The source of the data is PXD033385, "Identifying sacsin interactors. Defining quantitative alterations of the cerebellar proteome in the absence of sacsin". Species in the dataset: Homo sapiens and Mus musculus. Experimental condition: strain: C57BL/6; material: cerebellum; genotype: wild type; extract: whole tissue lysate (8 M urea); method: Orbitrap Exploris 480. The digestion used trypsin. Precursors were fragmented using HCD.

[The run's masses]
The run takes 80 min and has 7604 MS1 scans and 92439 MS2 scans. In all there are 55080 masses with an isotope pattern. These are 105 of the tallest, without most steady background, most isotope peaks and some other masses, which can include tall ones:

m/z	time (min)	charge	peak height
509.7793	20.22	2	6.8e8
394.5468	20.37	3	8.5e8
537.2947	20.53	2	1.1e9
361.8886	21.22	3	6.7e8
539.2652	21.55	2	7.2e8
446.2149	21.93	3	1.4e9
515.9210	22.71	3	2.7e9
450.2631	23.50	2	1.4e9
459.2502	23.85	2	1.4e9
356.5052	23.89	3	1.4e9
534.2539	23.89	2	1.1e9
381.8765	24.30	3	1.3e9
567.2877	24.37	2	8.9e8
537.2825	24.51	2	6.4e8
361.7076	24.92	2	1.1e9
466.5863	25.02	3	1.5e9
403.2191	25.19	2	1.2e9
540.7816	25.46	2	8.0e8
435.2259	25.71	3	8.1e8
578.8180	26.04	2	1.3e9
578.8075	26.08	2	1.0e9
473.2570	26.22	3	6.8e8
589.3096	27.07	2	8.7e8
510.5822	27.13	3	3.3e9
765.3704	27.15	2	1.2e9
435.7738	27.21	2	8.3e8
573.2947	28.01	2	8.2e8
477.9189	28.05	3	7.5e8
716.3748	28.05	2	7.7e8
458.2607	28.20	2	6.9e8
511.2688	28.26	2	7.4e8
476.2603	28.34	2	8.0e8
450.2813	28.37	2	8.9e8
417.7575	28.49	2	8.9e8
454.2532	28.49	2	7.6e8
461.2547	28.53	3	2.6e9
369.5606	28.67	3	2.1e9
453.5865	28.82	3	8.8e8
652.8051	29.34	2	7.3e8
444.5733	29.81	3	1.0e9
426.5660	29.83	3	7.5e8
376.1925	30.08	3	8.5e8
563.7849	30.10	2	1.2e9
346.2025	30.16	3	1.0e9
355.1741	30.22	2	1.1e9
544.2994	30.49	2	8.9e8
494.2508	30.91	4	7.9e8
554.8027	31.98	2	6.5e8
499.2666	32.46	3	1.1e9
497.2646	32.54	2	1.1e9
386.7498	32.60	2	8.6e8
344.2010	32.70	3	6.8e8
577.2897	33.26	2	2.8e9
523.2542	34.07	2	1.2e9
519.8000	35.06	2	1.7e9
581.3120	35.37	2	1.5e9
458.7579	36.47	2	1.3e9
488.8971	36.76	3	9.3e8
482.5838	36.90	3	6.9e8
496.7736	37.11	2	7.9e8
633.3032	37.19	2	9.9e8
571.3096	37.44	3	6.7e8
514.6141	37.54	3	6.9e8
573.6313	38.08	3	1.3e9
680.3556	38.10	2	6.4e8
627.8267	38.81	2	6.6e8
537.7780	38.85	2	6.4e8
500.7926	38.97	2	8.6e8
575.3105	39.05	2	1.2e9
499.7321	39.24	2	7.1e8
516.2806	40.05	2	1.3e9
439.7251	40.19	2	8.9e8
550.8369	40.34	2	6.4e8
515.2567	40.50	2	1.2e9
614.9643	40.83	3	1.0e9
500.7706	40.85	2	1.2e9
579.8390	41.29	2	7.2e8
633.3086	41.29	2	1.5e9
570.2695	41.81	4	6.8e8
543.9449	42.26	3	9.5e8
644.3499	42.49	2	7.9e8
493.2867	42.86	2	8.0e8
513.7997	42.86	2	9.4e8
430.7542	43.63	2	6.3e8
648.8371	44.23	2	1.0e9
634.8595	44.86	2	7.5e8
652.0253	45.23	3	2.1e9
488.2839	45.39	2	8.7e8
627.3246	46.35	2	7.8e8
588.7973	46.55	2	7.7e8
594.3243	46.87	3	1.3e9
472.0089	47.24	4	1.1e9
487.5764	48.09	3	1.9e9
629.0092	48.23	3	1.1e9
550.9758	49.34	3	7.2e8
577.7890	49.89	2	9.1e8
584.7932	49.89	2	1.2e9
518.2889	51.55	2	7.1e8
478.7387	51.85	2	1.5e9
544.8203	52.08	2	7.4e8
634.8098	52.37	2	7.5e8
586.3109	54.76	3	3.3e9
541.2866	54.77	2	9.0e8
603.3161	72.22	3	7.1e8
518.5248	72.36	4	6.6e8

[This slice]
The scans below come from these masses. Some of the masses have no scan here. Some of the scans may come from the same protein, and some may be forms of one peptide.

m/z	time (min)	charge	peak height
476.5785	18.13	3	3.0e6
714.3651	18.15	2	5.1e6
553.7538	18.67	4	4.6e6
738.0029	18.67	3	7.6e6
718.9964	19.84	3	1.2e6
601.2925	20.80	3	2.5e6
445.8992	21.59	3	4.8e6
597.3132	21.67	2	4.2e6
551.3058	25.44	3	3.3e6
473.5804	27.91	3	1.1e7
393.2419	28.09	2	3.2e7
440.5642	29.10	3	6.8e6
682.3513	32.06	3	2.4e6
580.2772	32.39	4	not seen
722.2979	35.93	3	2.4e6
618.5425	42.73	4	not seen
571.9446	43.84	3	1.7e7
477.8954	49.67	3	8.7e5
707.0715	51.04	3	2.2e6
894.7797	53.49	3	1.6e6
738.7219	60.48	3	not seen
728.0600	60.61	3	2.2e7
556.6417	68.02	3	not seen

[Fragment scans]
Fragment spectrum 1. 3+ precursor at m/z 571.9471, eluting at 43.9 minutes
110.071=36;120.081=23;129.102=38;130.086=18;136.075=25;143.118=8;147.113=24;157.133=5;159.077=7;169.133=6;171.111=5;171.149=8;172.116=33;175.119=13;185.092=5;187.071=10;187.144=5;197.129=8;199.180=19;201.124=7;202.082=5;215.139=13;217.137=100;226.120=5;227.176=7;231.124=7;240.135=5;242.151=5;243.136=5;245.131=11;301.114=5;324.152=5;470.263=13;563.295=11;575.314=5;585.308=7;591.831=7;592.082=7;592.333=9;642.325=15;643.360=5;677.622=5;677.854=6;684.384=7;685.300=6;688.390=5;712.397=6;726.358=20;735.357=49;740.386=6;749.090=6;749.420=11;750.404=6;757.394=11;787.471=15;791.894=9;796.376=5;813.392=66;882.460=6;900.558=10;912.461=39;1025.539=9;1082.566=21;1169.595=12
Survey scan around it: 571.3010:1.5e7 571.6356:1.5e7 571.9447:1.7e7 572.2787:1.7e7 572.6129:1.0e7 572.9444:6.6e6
Call: MIGENSGLVSYMREK
Certainty: 0.99
Other contenders: none
Protein: EPM2A-interacting protein 1 (Epm2aip1, Q8VEH5)
Assignments:
a2: 217.137
y6: 813.392
y13(2+): 735.357
y7: 912.461
y1-18: 129.102
immonium Y: 136.075
y1: 147.113
y9: 1082.566
y5: 726.358
y1-17: 130.086
y11(2+): 642.325
y10: 1169.595
b2: 245.131
y4: 563.295
internal GE: 187.071
y8: 1025.539
y14(2+): 791.894
internal IG-28: 143.118
y10(2+): 585.308
internal GE-28: 159.077
internal GEN: 301.114
internal NS: 202.082
internal IG: 171.111

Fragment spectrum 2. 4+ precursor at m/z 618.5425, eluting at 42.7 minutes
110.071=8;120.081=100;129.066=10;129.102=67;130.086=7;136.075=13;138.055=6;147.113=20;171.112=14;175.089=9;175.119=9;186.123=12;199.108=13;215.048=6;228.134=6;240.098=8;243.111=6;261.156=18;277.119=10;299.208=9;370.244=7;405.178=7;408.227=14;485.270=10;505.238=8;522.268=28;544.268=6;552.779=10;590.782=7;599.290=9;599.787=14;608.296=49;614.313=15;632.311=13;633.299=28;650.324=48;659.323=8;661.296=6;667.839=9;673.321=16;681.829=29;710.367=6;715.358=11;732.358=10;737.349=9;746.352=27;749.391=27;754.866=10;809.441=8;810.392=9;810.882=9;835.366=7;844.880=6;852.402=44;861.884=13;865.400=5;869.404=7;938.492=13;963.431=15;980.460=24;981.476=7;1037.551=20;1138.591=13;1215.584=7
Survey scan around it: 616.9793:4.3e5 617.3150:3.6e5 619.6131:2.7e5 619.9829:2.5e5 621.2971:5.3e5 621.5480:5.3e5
Call: LGKADETKDEQFEQCVQNFNK
Certainty: 0.99
Other contenders: none
Protein: Myc box-dependent-interacting protein 1 (Bin1, O08539)
Assignments:
immonium F: 120.081
y1-18: 129.102
b11(2+): 608.296
y5: 650.324
y7: 852.402
b12(2+): 681.829
y4: 522.268
y5-17: 633.299
b13(2+): 746.352
y6: 749.391
y8: 980.460
y1: 147.113
y2: 261.156
b12-17(2+): 673.321
b6: 614.313
y8-17: 963.431
y3: 408.227
b2: 171.112
b11-17(2+): 599.787
b15(2+): 861.884
internal GK: 186.123
b7: 715.358
b5: 485.270
internal FE: 277.119
b13-18(2+): 737.349
b11-18(2+): 599.290
b3: 299.208
y4-17: 505.238
internal EQF: 405.178
y1-17: 130.086
b4: 370.244
b11: 1215.584
internal VQ: 228.134
b10(2+): 544.268
internal QN: 243.111

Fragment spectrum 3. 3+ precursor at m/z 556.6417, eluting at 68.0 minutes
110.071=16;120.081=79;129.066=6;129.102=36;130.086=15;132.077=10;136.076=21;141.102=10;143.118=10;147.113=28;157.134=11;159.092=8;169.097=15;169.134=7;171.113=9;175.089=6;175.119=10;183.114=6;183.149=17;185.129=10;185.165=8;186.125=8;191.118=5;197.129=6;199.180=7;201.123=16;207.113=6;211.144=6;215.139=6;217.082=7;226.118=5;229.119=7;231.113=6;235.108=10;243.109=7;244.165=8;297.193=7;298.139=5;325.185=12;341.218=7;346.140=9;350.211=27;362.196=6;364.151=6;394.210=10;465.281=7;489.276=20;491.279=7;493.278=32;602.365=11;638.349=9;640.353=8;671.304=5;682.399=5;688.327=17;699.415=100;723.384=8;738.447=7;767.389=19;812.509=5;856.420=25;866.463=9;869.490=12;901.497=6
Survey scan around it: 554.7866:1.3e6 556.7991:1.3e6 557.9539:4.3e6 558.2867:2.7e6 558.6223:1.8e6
Call: PAPAGVFTDIPISNIR
Certainty: 0.99
Other contenders: none
Protein: Dihydrolipoyllysine-residue acetyltransferase component of pyruvate dehydrogenase complex, mitochondrial (Dlat, Q8BMF4)
Assignments:
y6: 699.415
immonium F: 120.081
b6: 493.278
y6(2+): 350.211
b9: 856.420
y4: 489.276
internal IP-28: 183.149
internal IS: 201.123
b2: 169.097
internal PAGV: 325.185
y5: 602.365
y1: 175.119
a2: 141.102
b5: 394.210
internal FTD-18: 346.140
b7: 640.353
b8-18: 723.384
internal DI: 229.119
internal TD: 217.082
a6: 465.281
internal IP: 211.144
internal AG: 129.066
internal FTD: 364.151
internal IS-18: 183.114
internal PAG: 226.118
y7: 812.509

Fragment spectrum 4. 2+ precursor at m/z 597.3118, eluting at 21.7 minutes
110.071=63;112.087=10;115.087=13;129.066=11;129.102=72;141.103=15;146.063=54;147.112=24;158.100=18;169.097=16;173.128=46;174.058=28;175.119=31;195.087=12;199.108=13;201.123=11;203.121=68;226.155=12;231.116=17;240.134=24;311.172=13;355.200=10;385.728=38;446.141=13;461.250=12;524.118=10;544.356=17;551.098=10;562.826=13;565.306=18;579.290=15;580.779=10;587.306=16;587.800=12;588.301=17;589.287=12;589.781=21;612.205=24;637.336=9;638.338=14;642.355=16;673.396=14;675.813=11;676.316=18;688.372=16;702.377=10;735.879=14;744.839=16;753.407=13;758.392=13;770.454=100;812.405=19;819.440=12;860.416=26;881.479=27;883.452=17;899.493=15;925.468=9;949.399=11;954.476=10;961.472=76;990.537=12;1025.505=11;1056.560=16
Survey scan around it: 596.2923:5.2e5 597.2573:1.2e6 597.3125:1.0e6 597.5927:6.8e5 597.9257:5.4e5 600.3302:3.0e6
Call: PAAAAAM(ox)APPGPR
Certainty: 0.30
Other contenders: PAAAAAMAPP(ox)GPR (confidence 0.10); something unlisted (confidence 0.60)
Protein: Dihydrolipoyllysine-residue acetyltransferase component of pyruvate dehydrogenase complex, mitochondrial (Dlat, Q8BMF4), if the peptide is right
Assignments under the best match:
y1: 175.119
b3: 240.134
y8: 812.405
precursor-64(2+): 565.306
y9: 883.452
precursor-18(2+): 588.301
b2: 169.097
a2: 141.103
b4: 311.172
y11: 1025.505
immonium R-17: 112.087
y10: 954.476

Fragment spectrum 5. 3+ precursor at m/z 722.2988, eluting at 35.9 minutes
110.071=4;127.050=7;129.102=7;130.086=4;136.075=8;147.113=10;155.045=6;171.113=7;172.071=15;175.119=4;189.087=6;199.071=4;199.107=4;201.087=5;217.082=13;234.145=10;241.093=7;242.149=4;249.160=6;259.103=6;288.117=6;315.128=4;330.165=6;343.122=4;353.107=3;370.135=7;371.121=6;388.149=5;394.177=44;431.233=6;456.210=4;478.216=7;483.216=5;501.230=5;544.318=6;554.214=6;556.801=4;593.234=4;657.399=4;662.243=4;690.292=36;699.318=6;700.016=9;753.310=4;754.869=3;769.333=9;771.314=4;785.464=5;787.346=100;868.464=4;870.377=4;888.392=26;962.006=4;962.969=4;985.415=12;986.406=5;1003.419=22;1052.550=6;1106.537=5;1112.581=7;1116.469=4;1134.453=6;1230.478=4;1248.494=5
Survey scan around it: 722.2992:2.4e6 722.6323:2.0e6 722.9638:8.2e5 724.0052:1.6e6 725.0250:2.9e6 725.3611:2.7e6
Call: GNSELSEAENMDTPPDDESK
Certainty: 0.99
Other contenders: none
Protein: Interleukin enhancer-binding factor 3 (Ilf3, Q9Z1X4)
Assignments:
y7: 787.346
y7(2+): 394.177
y6: 690.292
y8: 888.392
y9: 1003.419
b2: 172.071
internal SE: 217.082
y9-18: 985.415
y2: 234.145
y1: 147.113
y7-18: 769.333
y1-18: 129.102
internal TP-28: 171.113
b3-18: 241.093
b4-18: 370.135
y4: 478.216
b4-17: 371.121
b2-17: 155.045
y5-18(2+): 288.117
y10: 1134.453
internal SE-28: 189.087
b3: 259.103
internal SEL: 330.165
b5-18: 483.216
b4: 388.149
y11: 1248.494
internal EA: 201.087
b5: 501.230
internal TP: 199.107
b8-17: 771.314
y5: 593.234
internal SE-18: 199.071
y1-17: 130.086
internal AEN: 315.128
y8-18: 870.377

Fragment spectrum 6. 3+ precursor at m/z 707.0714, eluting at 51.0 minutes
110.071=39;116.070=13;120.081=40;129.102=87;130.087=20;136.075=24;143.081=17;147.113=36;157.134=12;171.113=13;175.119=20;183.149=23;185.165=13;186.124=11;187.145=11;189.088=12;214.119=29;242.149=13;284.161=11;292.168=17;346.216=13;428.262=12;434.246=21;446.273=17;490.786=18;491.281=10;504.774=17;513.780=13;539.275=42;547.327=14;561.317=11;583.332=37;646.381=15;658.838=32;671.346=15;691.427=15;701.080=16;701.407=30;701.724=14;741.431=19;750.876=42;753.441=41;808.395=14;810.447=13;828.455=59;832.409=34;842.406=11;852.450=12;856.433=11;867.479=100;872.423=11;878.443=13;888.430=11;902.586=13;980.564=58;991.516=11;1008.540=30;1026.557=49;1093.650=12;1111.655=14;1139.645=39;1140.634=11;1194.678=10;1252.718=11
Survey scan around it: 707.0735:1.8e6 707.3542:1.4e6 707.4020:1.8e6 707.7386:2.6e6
Call: LREQTLSPTIINGLHSIAR
Certainty: 0.99
Other contenders: none
Protein: Protein transport protein Sec31A (Sec31a, Q3UPL0)
Assignments:
y8: 867.479
b7: 828.455
y9: 980.564
b9: 1026.557
y7: 753.441
immonium H: 110.071
b10: 1139.645
y5: 583.332
precursor-17(3+): 701.407
b9-18: 1008.540
y8(2+): 434.246
y1: 175.119
b6: 741.431
y9(2+): 490.786
y5(2+): 292.168
y4: 446.273
b9-18(2+): 504.774
y12(2+): 646.381
a10: 1111.655
y10(2+): 547.327
b9(2+): 513.780
b7-18: 810.447
internal GL: 171.113
y10: 1093.650
y4-18: 428.262
b11: 1252.718
b10-18(2+): 561.317
y11: 1194.678

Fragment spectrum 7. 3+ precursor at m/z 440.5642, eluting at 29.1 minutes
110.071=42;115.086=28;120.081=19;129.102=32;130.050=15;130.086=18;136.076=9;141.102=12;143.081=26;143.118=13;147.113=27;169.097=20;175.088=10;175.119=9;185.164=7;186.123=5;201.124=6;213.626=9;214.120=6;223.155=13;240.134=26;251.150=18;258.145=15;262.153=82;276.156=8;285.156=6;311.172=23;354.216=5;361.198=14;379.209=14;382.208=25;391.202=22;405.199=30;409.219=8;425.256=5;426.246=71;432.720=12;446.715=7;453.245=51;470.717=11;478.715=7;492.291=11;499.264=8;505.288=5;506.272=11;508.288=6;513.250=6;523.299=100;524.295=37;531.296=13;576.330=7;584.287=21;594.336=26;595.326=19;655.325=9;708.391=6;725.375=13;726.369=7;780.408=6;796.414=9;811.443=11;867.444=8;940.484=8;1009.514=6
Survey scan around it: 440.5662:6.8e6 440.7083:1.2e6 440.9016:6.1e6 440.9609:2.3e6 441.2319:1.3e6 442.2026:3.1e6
Call: AAPAAAAAMAPPGPR
Certainty: 0.90
Other contenders: none
Protein: Dihydrolipoyllysine-residue acetyltransferase component of pyruvate dehydrogenase complex, mitochondrial (Dlat, Q8BMF4)
Assignments:
y5: 523.299
y5(2+): 262.153
y4: 426.246
b6: 453.245
a2: 115.086
b2: 143.081
y6: 594.336
b3: 240.134
b5: 382.208
b4: 311.172
internal AP: 169.097
y7: 725.375
internal AP-28: 141.102
b7-18: 506.272
y8: 796.414
y4(2+): 213.626
y1: 175.119
y9: 867.444
y4-17: 409.219
internal AAA: 214.120
internal AAAA: 285.156
a5: 354.216

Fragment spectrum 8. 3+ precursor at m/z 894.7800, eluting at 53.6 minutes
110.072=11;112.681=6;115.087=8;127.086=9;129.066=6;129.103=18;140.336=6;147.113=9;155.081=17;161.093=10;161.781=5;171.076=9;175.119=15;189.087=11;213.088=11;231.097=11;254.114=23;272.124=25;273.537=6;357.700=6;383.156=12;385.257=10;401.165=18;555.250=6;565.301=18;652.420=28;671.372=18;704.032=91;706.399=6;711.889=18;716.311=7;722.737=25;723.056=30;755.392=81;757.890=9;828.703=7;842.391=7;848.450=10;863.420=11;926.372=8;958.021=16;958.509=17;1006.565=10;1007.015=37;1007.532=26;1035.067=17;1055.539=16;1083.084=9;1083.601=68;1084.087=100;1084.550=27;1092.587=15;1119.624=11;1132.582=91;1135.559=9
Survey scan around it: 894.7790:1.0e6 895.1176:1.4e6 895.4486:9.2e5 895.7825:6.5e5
Call: STTEPGPPGYSVSPPVPGRS(ph)PGLPIR
Certainty: 0.95
Other contenders: none
Protein: Hepatic and glial cell adhesion molecule (Hepacam, Q640R3)
Assignments:
y22(2+): 1132.582
y14(2+): 755.392
y22-98(2+): 1083.601
y19(2+): 1007.015
y6: 652.420
b3-18: 272.124
b4-18: 401.165
y13(2+): 711.889
y10(2+): 565.301
y21-98(2+): 1035.067
internal PG: 155.081
y18(2+): 958.509
y19-98(2+): 958.021
y20(2+): 1055.539
y1: 175.119
internal TE-18: 213.088
internal TE: 231.097
b2: 189.087
y16(2+): 848.450
a2: 161.093
y20-98(2+): 1006.565
y3: 385.257
internal PG-28: 127.086
b2-18: 171.076
y14-98(2+): 706.399
b6-18: 555.250

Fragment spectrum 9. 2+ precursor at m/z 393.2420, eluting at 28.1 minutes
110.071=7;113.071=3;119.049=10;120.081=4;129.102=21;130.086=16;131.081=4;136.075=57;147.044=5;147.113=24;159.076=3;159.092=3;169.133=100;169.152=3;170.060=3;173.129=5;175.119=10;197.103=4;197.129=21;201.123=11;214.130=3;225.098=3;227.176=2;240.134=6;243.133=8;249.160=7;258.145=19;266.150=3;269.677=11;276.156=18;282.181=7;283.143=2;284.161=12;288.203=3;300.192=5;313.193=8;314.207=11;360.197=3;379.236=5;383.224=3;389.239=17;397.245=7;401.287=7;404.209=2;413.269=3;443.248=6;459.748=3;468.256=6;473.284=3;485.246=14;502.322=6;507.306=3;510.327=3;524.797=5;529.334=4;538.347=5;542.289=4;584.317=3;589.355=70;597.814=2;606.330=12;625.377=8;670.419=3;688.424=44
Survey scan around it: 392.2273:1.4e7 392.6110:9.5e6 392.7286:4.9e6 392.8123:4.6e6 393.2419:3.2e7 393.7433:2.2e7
Call: PVSLLEK
Certainty: 0.99
Other contenders: none
Protein: Myc box-dependent-interacting protein 1 (Bin1, O08539) (or a close relative)
Assignments:
a2: 169.133
y5: 589.355
y6: 688.424
y1: 147.113
b2: 197.129
y1-18: 129.102
y2-18: 258.145
y2: 276.156
y3: 389.239
y1-17: 130.086
b3: 284.161
internal SL: 201.123
internal SLL: 314.207
internal LE: 243.133
internal VSL-18: 282.181
b4: 397.245
internal SLLE: 443.248
y4: 502.322
internal VSL: 300.192
b4-18: 379.236
internal SL-28: 173.129
b3-18: 266.150
y6-18: 670.419
b5: 510.327
internal LL: 227.176

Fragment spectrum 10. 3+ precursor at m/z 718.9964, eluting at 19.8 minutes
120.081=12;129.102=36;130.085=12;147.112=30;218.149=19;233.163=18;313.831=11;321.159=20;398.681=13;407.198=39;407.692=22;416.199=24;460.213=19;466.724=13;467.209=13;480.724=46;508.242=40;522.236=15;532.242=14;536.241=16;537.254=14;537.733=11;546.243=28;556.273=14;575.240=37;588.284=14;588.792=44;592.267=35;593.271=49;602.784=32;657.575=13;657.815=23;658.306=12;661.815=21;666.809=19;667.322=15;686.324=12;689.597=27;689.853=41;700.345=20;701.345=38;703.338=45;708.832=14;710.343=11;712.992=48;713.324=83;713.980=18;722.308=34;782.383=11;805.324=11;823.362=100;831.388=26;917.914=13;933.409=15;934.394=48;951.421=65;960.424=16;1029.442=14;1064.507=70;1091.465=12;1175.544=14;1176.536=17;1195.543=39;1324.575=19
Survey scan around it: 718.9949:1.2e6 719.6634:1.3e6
Call: RSSEDKQEMLQTEGSQCAK
Certainty: 0.99
Other contenders: none
Protein: V-type proton ATPase subunit H (Atp6v1h, Q8BVE3)
Assignments:
y8: 823.362
precursor-17(3+): 713.324
y10: 1064.507
y9: 951.421
y6: 593.271
y9-17: 934.394
precursor-18(3+): 712.992
b8(2+): 480.724
b6: 703.338
y11: 1195.543
b7-18(2+): 407.198
b5: 575.240
y1-18: 129.102
y7: 722.308
b10(2+): 602.784
y1: 147.112
b9(2+): 546.243
b7: 831.388
b7(2+): 416.199
b11-18(2+): 657.815
b7-17(2+): 407.692
y3: 321.159
b4: 460.213
b11(2+): 666.809
y12: 1324.575
y2: 218.149
y5: 536.241
b8: 960.424
y9-18: 933.409
b12-17(2+): 708.832
y9-18(2+): 467.209
b16(2+): 917.914
b11-17(2+): 658.306
b6-17: 686.324
y1-17: 130.085
b9: 1091.465
b9-17(2+): 537.733

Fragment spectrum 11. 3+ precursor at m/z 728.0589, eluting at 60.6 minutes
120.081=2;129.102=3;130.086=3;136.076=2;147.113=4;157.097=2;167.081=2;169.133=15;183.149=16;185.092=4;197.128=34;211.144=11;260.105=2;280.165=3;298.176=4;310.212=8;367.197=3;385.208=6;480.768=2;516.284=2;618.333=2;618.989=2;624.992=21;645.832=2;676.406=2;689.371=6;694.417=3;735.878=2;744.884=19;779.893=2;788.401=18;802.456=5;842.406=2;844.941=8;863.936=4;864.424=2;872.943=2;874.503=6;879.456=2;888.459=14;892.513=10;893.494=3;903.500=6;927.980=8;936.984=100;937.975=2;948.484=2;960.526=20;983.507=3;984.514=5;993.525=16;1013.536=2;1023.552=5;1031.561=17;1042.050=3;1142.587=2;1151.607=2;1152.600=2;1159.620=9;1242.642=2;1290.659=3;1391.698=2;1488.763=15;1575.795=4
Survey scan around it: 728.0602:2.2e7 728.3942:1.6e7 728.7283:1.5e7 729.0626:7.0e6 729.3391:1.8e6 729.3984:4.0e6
Call: VPLPSLSPTMQAGTIARWEK
Certainty: 0.99
Other contenders: none
Protein: Dihydrolipoyllysine-residue acetyltransferase component of pyruvate dehydrogenase complex, mitochondrial (Dlat, Q8BMF4)
Assignments:
y17(2+): 936.984
b2: 197.128
y17(3+): 624.992
y8: 960.526
y13(2+): 744.884
y14(2+): 788.401
y9: 1031.561
y18(2+): 993.525
internal PL-28: 183.149
y13: 1488.763
a2: 169.133
y16(2+): 888.459
internal PL: 211.144
b9: 892.513
y10: 1159.620
y17-18(2+): 927.980
b3: 310.212
y15(2+): 844.941
internal PSLS: 385.208
b9-18: 874.503
y5: 689.371
y7: 903.500
y18-18(2+): 984.514
y6: 802.456
b10: 1023.552
internal PS: 185.092
y1: 147.113
y14: 1575.795
internal LPS: 298.176
y1-18: 129.102
internal LPS-18: 280.165
b7: 694.417
y19(2+): 1042.050
y11: 1290.659
y1-17: 130.086
y8(2+): 480.768
internal PS-28: 157.097
y9(2+): 516.284
y13-18(2+): 735.878
b11 M+1: 1152.600
y10-17: 1142.587
y4: 618.333
y11(2+): 645.832
y16-18(2+): 879.456
internal PS-18: 167.081
b11: 1151.607
b7-18: 676.406
y14-17(2+): 779.893
y12: 1391.698
internal MQ: 260.105

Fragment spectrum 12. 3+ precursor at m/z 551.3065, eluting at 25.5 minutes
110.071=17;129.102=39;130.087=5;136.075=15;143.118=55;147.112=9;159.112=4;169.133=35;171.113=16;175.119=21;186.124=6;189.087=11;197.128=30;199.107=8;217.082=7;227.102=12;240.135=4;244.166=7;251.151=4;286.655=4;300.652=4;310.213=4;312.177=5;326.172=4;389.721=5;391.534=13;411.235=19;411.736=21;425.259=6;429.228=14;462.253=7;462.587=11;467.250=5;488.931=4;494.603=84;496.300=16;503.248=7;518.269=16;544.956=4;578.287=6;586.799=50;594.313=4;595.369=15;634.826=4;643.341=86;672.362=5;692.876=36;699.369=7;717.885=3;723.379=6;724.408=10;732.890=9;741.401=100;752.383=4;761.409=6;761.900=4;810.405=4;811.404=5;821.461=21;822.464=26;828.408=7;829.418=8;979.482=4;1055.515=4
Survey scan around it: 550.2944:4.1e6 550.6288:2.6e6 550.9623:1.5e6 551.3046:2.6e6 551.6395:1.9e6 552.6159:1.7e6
Call: AVPVIHQEGNRLYR
Certainty: 0.99
Other contenders: none
Protein: AH receptor-interacting protein (Aip, O08915)
Assignments:
y12(2+): 741.401
y10(2+): 643.341
y12(3+): 494.603
a2: 143.118
y9(2+): 586.799
y11(2+): 692.876
internal VP-28: 169.133
internal VP: 197.128
y1: 175.119
immonium H: 110.071
b2: 171.113
y8(2+): 518.269
immonium Y: 136.075
b8-17(2+): 429.228
y11(3+) M+1: 462.587
y12-17(2+): 732.890
y11(3+): 462.253
y6-17: 761.409
y9-17(2+): 578.287
y6(2+): 389.721
internal PVI: 310.213
y10-17(2+): 634.826
internal IH: 251.151
Looks chimeric with: DTGKTPVEPEVAIHR (3+), giving b2 217.082, y2 312.177, y3 425.259, y4 496.300, b5 503.248, y5 595.369, b7 699.369, y6 724.408, y7 821.461, b8 828.408

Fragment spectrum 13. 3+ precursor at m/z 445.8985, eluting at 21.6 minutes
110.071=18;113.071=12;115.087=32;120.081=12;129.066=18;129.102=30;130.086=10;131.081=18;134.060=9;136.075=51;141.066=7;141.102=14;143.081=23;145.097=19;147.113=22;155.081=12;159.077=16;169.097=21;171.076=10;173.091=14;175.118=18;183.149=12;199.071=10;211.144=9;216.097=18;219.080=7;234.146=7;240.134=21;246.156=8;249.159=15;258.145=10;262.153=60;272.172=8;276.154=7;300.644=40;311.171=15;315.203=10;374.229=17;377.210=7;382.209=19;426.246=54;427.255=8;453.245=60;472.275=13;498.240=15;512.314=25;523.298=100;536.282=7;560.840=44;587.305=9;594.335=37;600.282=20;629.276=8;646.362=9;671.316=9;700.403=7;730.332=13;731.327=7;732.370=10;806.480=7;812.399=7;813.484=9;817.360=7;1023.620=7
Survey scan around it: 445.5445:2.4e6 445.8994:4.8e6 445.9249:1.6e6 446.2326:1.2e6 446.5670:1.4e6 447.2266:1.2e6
Relative to scan 7, the neutral mass is about 16.00 Da heavier. Shared peaks include scan 7's b4, b5, b6, y1, y4, y5, y5(2+) and y6. Moved by the same mass: scan 7's y8 to 812.399.
Call: AAPAAAAAM(ox)APPGPR
Certainty: 0.99
Other contenders: none
Protein: Dihydrolipoyllysine-residue acetyltransferase component of pyruvate dehydrogenase complex, mitochondrial (Dlat, Q8BMF4)
Assignments:
y5: 523.298
y5(2+): 262.153
b6: 453.245
y4: 426.246
y6: 594.335
a2: 115.087
b2: 143.081
b3: 240.134
b5: 382.209
y1: 175.118
b4: 311.171
y2: 272.172
y8: 812.399

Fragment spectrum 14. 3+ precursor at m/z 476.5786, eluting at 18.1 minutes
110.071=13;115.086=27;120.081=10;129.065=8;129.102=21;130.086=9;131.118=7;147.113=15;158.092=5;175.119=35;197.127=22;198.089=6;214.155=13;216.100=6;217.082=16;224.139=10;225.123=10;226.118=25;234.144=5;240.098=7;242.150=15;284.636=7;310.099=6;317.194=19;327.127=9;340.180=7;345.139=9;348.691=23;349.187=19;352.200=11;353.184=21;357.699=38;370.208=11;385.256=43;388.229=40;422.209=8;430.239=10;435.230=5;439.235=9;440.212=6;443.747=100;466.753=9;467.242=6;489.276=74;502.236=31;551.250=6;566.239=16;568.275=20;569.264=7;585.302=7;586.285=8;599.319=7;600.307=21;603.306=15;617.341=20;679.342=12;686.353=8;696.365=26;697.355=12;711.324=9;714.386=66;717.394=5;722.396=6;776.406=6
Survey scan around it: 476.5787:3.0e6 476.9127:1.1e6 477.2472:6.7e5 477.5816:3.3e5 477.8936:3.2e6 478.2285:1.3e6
Call: QLQSEQPQTAAAR
Certainty: 0.99
Other contenders: none
Protein: V-type proton ATPase subunit H (Atp6v1h, Q8BVE3)
Assignments:
y5: 489.276
y7: 714.386
y4: 388.229
y7(2+): 357.699
y1: 175.119
internal QP: 226.118
y7-18(2+): 348.691
b3-17: 353.184
y6-17: 600.307
y6: 617.341
b5-18: 568.275
y3: 317.194
y7-17(2+): 349.187
internal SE: 217.082
b2: 242.150
a2: 214.155
y7-17: 697.355
b3: 370.208
b3-18: 352.200
b2-18: 224.139
b2-17: 225.123
internal QSE: 345.139
internal QSE-18: 327.127
b4-18: 439.235
b5: 586.285
b5-17: 569.264
y6-18: 599.319
b4-17: 440.212
internal QS: 216.100
internal QS-18: 198.089
y1-17: 158.092

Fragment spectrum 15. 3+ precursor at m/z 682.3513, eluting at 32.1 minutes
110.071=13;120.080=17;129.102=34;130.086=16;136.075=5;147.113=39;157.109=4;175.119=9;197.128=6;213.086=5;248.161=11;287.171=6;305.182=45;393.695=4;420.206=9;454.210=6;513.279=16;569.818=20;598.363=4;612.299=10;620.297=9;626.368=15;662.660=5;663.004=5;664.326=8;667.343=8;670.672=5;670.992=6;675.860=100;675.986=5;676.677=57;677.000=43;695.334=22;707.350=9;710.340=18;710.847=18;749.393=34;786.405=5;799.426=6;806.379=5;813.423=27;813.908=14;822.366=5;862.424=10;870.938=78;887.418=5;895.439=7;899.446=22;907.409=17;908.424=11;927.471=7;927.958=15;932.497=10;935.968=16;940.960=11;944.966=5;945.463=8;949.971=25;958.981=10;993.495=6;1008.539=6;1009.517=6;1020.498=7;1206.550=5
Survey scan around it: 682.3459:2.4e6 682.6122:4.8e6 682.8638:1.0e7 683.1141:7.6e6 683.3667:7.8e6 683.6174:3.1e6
Call: RVIQEGRGELPDFQDGTK
Certainty: 0.99
Other contenders: none
Protein: AH receptor-interacting protein (Aip, O08915)
Assignments:
b12(2+): 675.860
b15(2+): 870.938
precursor-17(3+): 676.677
y3: 305.182
y1: 147.113
y1-18: 129.102
b13(2+): 749.393
b14(2+): 813.423
b17(2+): 949.971
y6: 695.334
b16(2+): 899.446
b10(2+): 569.818
y13(2+) M+1: 710.847
y13(2+): 710.340
b2-17(2+): 120.080
y8: 907.409
y1-17: 130.086
b9(2+): 513.279
y17-18(2+): 935.968
b5: 626.368
b17-18(2+): 940.960
y2: 248.161
b15-17(2+): 862.424
y4: 420.206
y17(2+) M+1: 945.463
b12-17(2+): 667.343
y9: 1020.498
y16(2+): 895.439
y8(2+): 454.210
y3-18: 287.171
y17(2+): 944.966
y11: 1206.550
internal PD: 213.086
a5: 598.363

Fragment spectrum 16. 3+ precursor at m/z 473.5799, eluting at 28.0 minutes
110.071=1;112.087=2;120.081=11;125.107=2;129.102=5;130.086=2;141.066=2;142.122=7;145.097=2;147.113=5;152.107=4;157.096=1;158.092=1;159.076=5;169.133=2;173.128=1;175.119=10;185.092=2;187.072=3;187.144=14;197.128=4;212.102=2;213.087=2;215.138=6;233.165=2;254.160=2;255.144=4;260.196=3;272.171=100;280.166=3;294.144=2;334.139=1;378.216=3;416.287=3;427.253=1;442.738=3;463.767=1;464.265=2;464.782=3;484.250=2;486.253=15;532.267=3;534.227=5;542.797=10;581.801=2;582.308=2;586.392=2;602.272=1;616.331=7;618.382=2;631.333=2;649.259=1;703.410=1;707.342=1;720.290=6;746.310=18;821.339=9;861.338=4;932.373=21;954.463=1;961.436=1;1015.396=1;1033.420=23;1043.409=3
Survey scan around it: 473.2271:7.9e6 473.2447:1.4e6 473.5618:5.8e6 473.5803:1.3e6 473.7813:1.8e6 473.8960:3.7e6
Call: GEFLSEGGGVRGPR as its M+1 isotope
Certainty: 0.99
Other contenders: none
Protein: Fibrinogen alpha chain (Fga, E9PV24)
Assignments:
y2: 272.171
y10(2+): 486.253
immonium F: 120.081
y1: 175.119
y11(2+): 542.797
y12(2+): 616.331
internal GV-28: 129.102
a2: 159.076
y2-17: 255.144
y8(2+): 378.216
b2: 187.072
y9(2+): 442.738
y2-18: 254.160
immonium R-17: 112.087
internal GV: 157.096
b3: 334.139
y1-17: 158.092

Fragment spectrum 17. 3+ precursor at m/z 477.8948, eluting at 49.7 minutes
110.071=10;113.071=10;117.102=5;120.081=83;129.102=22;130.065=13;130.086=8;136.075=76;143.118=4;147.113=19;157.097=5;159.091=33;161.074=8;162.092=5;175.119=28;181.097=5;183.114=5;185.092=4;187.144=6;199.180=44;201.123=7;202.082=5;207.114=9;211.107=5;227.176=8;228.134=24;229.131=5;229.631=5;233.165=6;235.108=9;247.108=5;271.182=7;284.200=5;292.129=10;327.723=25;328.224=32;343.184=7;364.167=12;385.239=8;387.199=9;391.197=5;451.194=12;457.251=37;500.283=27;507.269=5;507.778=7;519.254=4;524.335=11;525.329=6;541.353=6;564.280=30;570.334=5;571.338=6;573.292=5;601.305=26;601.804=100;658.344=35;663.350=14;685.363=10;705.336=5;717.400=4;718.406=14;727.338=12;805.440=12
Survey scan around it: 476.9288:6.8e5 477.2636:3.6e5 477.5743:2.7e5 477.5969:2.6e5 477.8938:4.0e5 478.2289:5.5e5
Call: VQYQWYLM(ox)ER
Certainty: 0.99
Other contenders: none
Protein: NADH dehydrogenase [ubiquinone] 1 alpha subcomplex subunit 1 (Ndufa1, O35683)
Assignments:
immonium Y: 136.075
immonium W: 159.091
y4: 564.280
y1: 175.119
y4-64: 500.283
b2: 228.134
y5-64: 663.350
y3: 451.194
y5: 727.338
y3-64: 387.199
b5: 705.336
b3: 391.197
b2-17: 211.107
b4: 519.254

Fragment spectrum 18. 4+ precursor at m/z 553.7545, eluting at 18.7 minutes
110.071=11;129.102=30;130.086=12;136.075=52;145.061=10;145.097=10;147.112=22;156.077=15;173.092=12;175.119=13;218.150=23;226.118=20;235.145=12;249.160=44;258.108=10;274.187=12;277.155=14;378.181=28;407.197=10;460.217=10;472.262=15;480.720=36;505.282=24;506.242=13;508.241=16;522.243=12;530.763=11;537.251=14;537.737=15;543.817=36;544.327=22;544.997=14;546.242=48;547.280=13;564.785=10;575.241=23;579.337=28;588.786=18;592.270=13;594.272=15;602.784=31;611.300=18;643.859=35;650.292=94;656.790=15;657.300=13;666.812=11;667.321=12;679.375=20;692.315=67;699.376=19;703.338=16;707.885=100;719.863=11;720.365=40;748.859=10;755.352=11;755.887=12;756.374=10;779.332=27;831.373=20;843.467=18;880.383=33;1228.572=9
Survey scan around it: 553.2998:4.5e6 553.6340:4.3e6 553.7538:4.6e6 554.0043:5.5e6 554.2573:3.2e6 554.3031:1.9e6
Against scan 10, the neutral mass is about 57.02 Da heavier. Recurring here: scan 10's b5, b6, b8(2+), b9(2+), b10(2+), b11(2+), y1 and y2. Shifted by that mass: scan 10's y3 to 378.181, y6 to 650.292, y7 to 779.332, y8 to 880.383.
Call: RSSEDKQEMLQTEGSQC(cam)AK
Certainty: 0.99
Other contenders: none
Protein: V-type proton ATPase subunit H (Atp6v1h, Q8BVE3)
Assignments:
y6: 650.292
b9(2+): 546.242
b8(2+): 480.720
y8: 880.383
b10(2+): 602.784
y1-18: 129.102
y3: 378.181
y7: 779.332
y2: 218.150
b5: 575.241
y1: 147.112
b6: 703.338
b10-17(2+): 594.272
y4: 506.242
y1-17: 130.086
b11(2+): 666.812
b4: 460.217
b7-18(2+): 407.197

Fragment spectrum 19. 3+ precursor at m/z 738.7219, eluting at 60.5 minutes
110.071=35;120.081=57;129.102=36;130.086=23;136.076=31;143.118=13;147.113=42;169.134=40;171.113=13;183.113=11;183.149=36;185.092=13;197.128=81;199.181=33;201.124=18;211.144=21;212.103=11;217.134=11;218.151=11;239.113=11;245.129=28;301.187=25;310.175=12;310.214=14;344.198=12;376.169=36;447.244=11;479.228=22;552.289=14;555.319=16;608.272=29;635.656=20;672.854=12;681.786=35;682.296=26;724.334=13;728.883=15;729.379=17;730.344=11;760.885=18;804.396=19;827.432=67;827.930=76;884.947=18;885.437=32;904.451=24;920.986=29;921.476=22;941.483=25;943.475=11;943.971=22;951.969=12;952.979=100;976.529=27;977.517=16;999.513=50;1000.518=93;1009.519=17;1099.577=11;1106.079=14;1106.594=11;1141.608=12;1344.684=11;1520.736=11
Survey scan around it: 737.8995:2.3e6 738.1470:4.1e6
Call: VPLPSLSPTM(ox)QAGTIARW(ox)EK
Certainty: 0.30
Other contenders: something unlisted (confidence 0.70)
Protein: Dihydrolipoyllysine-residue acetyltransferase component of pyruvate dehydrogenase complex, mitochondrial (Dlat, Q8BMF4), if the peptide is right
Assignments:
y17(2+): 952.979
y18-18(2+): 1000.518
b2: 197.128
y1: 147.113
a2: 169.134
y1-18: 129.102
y17-64(2+): 920.986
y8: 976.529
y16(2+): 904.451
y1-17: 130.086
y17-18(2+): 943.971
y17(3+): 635.656
y14(2+): 804.396
y13(2+): 760.885
y13-64(2+) M+1: 729.379
y18(2+): 1009.519
y18-64(2+): 977.517
y13-64(2+): 728.883
b3: 310.214
y13: 1520.736

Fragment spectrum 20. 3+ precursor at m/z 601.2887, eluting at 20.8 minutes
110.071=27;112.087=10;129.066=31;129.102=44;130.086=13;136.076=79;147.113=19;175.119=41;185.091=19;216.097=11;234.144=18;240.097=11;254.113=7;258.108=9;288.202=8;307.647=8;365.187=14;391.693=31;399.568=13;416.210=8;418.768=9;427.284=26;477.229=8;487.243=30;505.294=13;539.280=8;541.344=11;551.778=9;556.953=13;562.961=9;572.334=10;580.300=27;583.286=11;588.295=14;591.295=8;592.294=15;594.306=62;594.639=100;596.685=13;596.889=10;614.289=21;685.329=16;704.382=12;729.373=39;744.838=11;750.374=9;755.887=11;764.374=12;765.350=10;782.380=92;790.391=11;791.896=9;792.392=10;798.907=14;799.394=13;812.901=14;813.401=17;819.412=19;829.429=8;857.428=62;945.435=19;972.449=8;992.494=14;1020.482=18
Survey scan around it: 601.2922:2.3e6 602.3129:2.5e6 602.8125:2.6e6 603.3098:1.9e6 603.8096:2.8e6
Call: RMQALEQYPAHENSK
Certainty: 0.90
Other contenders: none
Protein: mRNA cap guanine-N(7) methyltransferase (Rnmt, Q9D0L8)
Assignments:
y7: 782.380
immonium Y: 136.076
b7: 857.428
y1-18: 129.102
b6: 729.373
y7(2+): 391.693
b4: 487.243
immonium H: 110.071
y5: 614.289
y1: 147.113
y8: 945.435
y2: 234.144
b8: 1020.482
y6: 685.329
a8: 992.494
b6(2+): 365.187
y1-17: 130.086
y7-18: 764.374
internal EQ-18: 240.097
immonium R-17: 112.087
y7-17: 765.350
internal EQ: 258.108
y4: 477.229
a7: 829.429
b3: 416.210
y5(2+): 307.647

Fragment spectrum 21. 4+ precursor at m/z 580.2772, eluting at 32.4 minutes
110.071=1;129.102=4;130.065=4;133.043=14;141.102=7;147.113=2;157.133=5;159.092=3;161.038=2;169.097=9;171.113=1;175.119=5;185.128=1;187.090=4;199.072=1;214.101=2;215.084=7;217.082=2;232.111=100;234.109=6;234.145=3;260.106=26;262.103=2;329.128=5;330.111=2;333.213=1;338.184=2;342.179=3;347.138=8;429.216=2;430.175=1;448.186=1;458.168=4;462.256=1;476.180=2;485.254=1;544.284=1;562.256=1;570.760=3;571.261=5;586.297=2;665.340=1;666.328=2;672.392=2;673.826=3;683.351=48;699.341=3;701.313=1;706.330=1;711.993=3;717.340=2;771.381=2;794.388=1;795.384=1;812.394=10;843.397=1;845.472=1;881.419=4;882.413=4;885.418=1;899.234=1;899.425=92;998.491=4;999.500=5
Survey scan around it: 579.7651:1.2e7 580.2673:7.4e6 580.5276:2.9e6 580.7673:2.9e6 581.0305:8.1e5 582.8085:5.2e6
Call: ALQRDDWSGSDGKDDPIEVSK
Certainty: 0.90
Other contenders: none
Protein: Nuclear pore complex protein Nup133 (Nup133, Q8R0G9)
Assignments:
a2: 157.133
y1-18: 129.102
immonium W: 159.092
b6: 699.341
y2: 234.145
y13(2+): 673.826
y19(3+): 711.993
y14(2+): 717.340
y6: 672.392
y1: 147.113
y10(2+): 544.284
b7: 885.418
b2: 185.128
y4: 462.256
y3: 333.213
Looks chimeric with: C(cam)VSEPTFYR (2+), giving y1 175.119, b2 260.106, y2 338.184, b3 347.138, b4 476.180, y4 586.297, y5 683.351, y6 812.394, y7 899.425, y8 998.491

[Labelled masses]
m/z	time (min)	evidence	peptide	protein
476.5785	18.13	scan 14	QLQSEQPQTAAAR	Atp6v1h
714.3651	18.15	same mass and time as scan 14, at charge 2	QLQSEQPQTAAAR	Atp6v1h
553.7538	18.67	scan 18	RSSEDKQEMLQTEGSQC(cam)AK	Atp6v1h
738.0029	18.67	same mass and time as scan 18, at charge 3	RSSEDKQEMLQTEGSQC(cam)AK	Atp6v1h
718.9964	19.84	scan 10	RSSEDKQEMLQTEGSQCAK	Atp6v1h
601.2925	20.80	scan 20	RMQALEQYPAHENSK	Rnmt
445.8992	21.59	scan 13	AAPAAAAAM(ox)APPGPR	Dlat
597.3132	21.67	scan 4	PAAAAAM(ox)APPGPR (only a guess)	Dlat, if the peptide is right
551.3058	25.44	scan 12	AVPVIHQEGNRLYR	Aip
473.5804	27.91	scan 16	GEFLSEGGGVRGPR as its M+1 isotope	Fga
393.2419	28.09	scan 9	PVSLLEK	Bin1 (or a close relative)
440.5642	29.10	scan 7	AAPAAAAAMAPPGPR	Dlat
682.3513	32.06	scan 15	RVIQEGRGELPDFQDGTK	Aip
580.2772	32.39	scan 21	ALQRDDWSGSDGKDDPIEVSK	Nup133
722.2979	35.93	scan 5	GNSELSEAENMDTPPDDESK	Ilf3
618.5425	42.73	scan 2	LGKADETKDEQFEQCVQNFNK	Bin1
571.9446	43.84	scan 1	MIGENSGLVSYMREK	Epm2aip1
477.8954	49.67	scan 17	VQYQWYLM(ox)ER	Ndufa1
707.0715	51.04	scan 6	LREQTLSPTIINGLHSIAR	Sec31a
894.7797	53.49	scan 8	STTEPGPPGYSVSPPVPGRS(ph)PGLPIR	Hepacam
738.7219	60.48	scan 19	VPLPSLSPTM(ox)QAGTIARW(ox)EK (only a guess)	Dlat, if the peptide is right
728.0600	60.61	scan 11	VPLPSLSPTMQAGTIARWEK	Dlat
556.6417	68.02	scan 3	PAPAGVFTDIPISNIR	Dlat

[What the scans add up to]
- Scans 2 and 9: 2 peptides of Myc box-dependent-interacting protein 1 (Bin1, O08539). These scans cover residues 33-53 and 174-180 of its 588 residues. 1 of the peptides could also come from a close relative.
- Scans 3, 7, 11 and 13: 3 peptides of Dihydrolipoyllysine-residue acetyltransferase component of pyruvate dehydrogenase complex, mitochondrial (Dlat, Q8BMF4). These scans cover residues 93-112, 392-406 and 409-424 of its 642 residues. Scans 4 and 19 may belong here too.
- Scans 10, 14 and 18: 2 peptides of V-type proton ATPase subunit H (Atp6v1h, Q8BVE3). These scans cover residues 57-75 and 470-482 of its 483 residues.
- Scans 12 and 15: 2 peptides of AH receptor-interacting protein (Aip, O08915). These scans cover residues 16-33 and 178-191 of its 330 residues.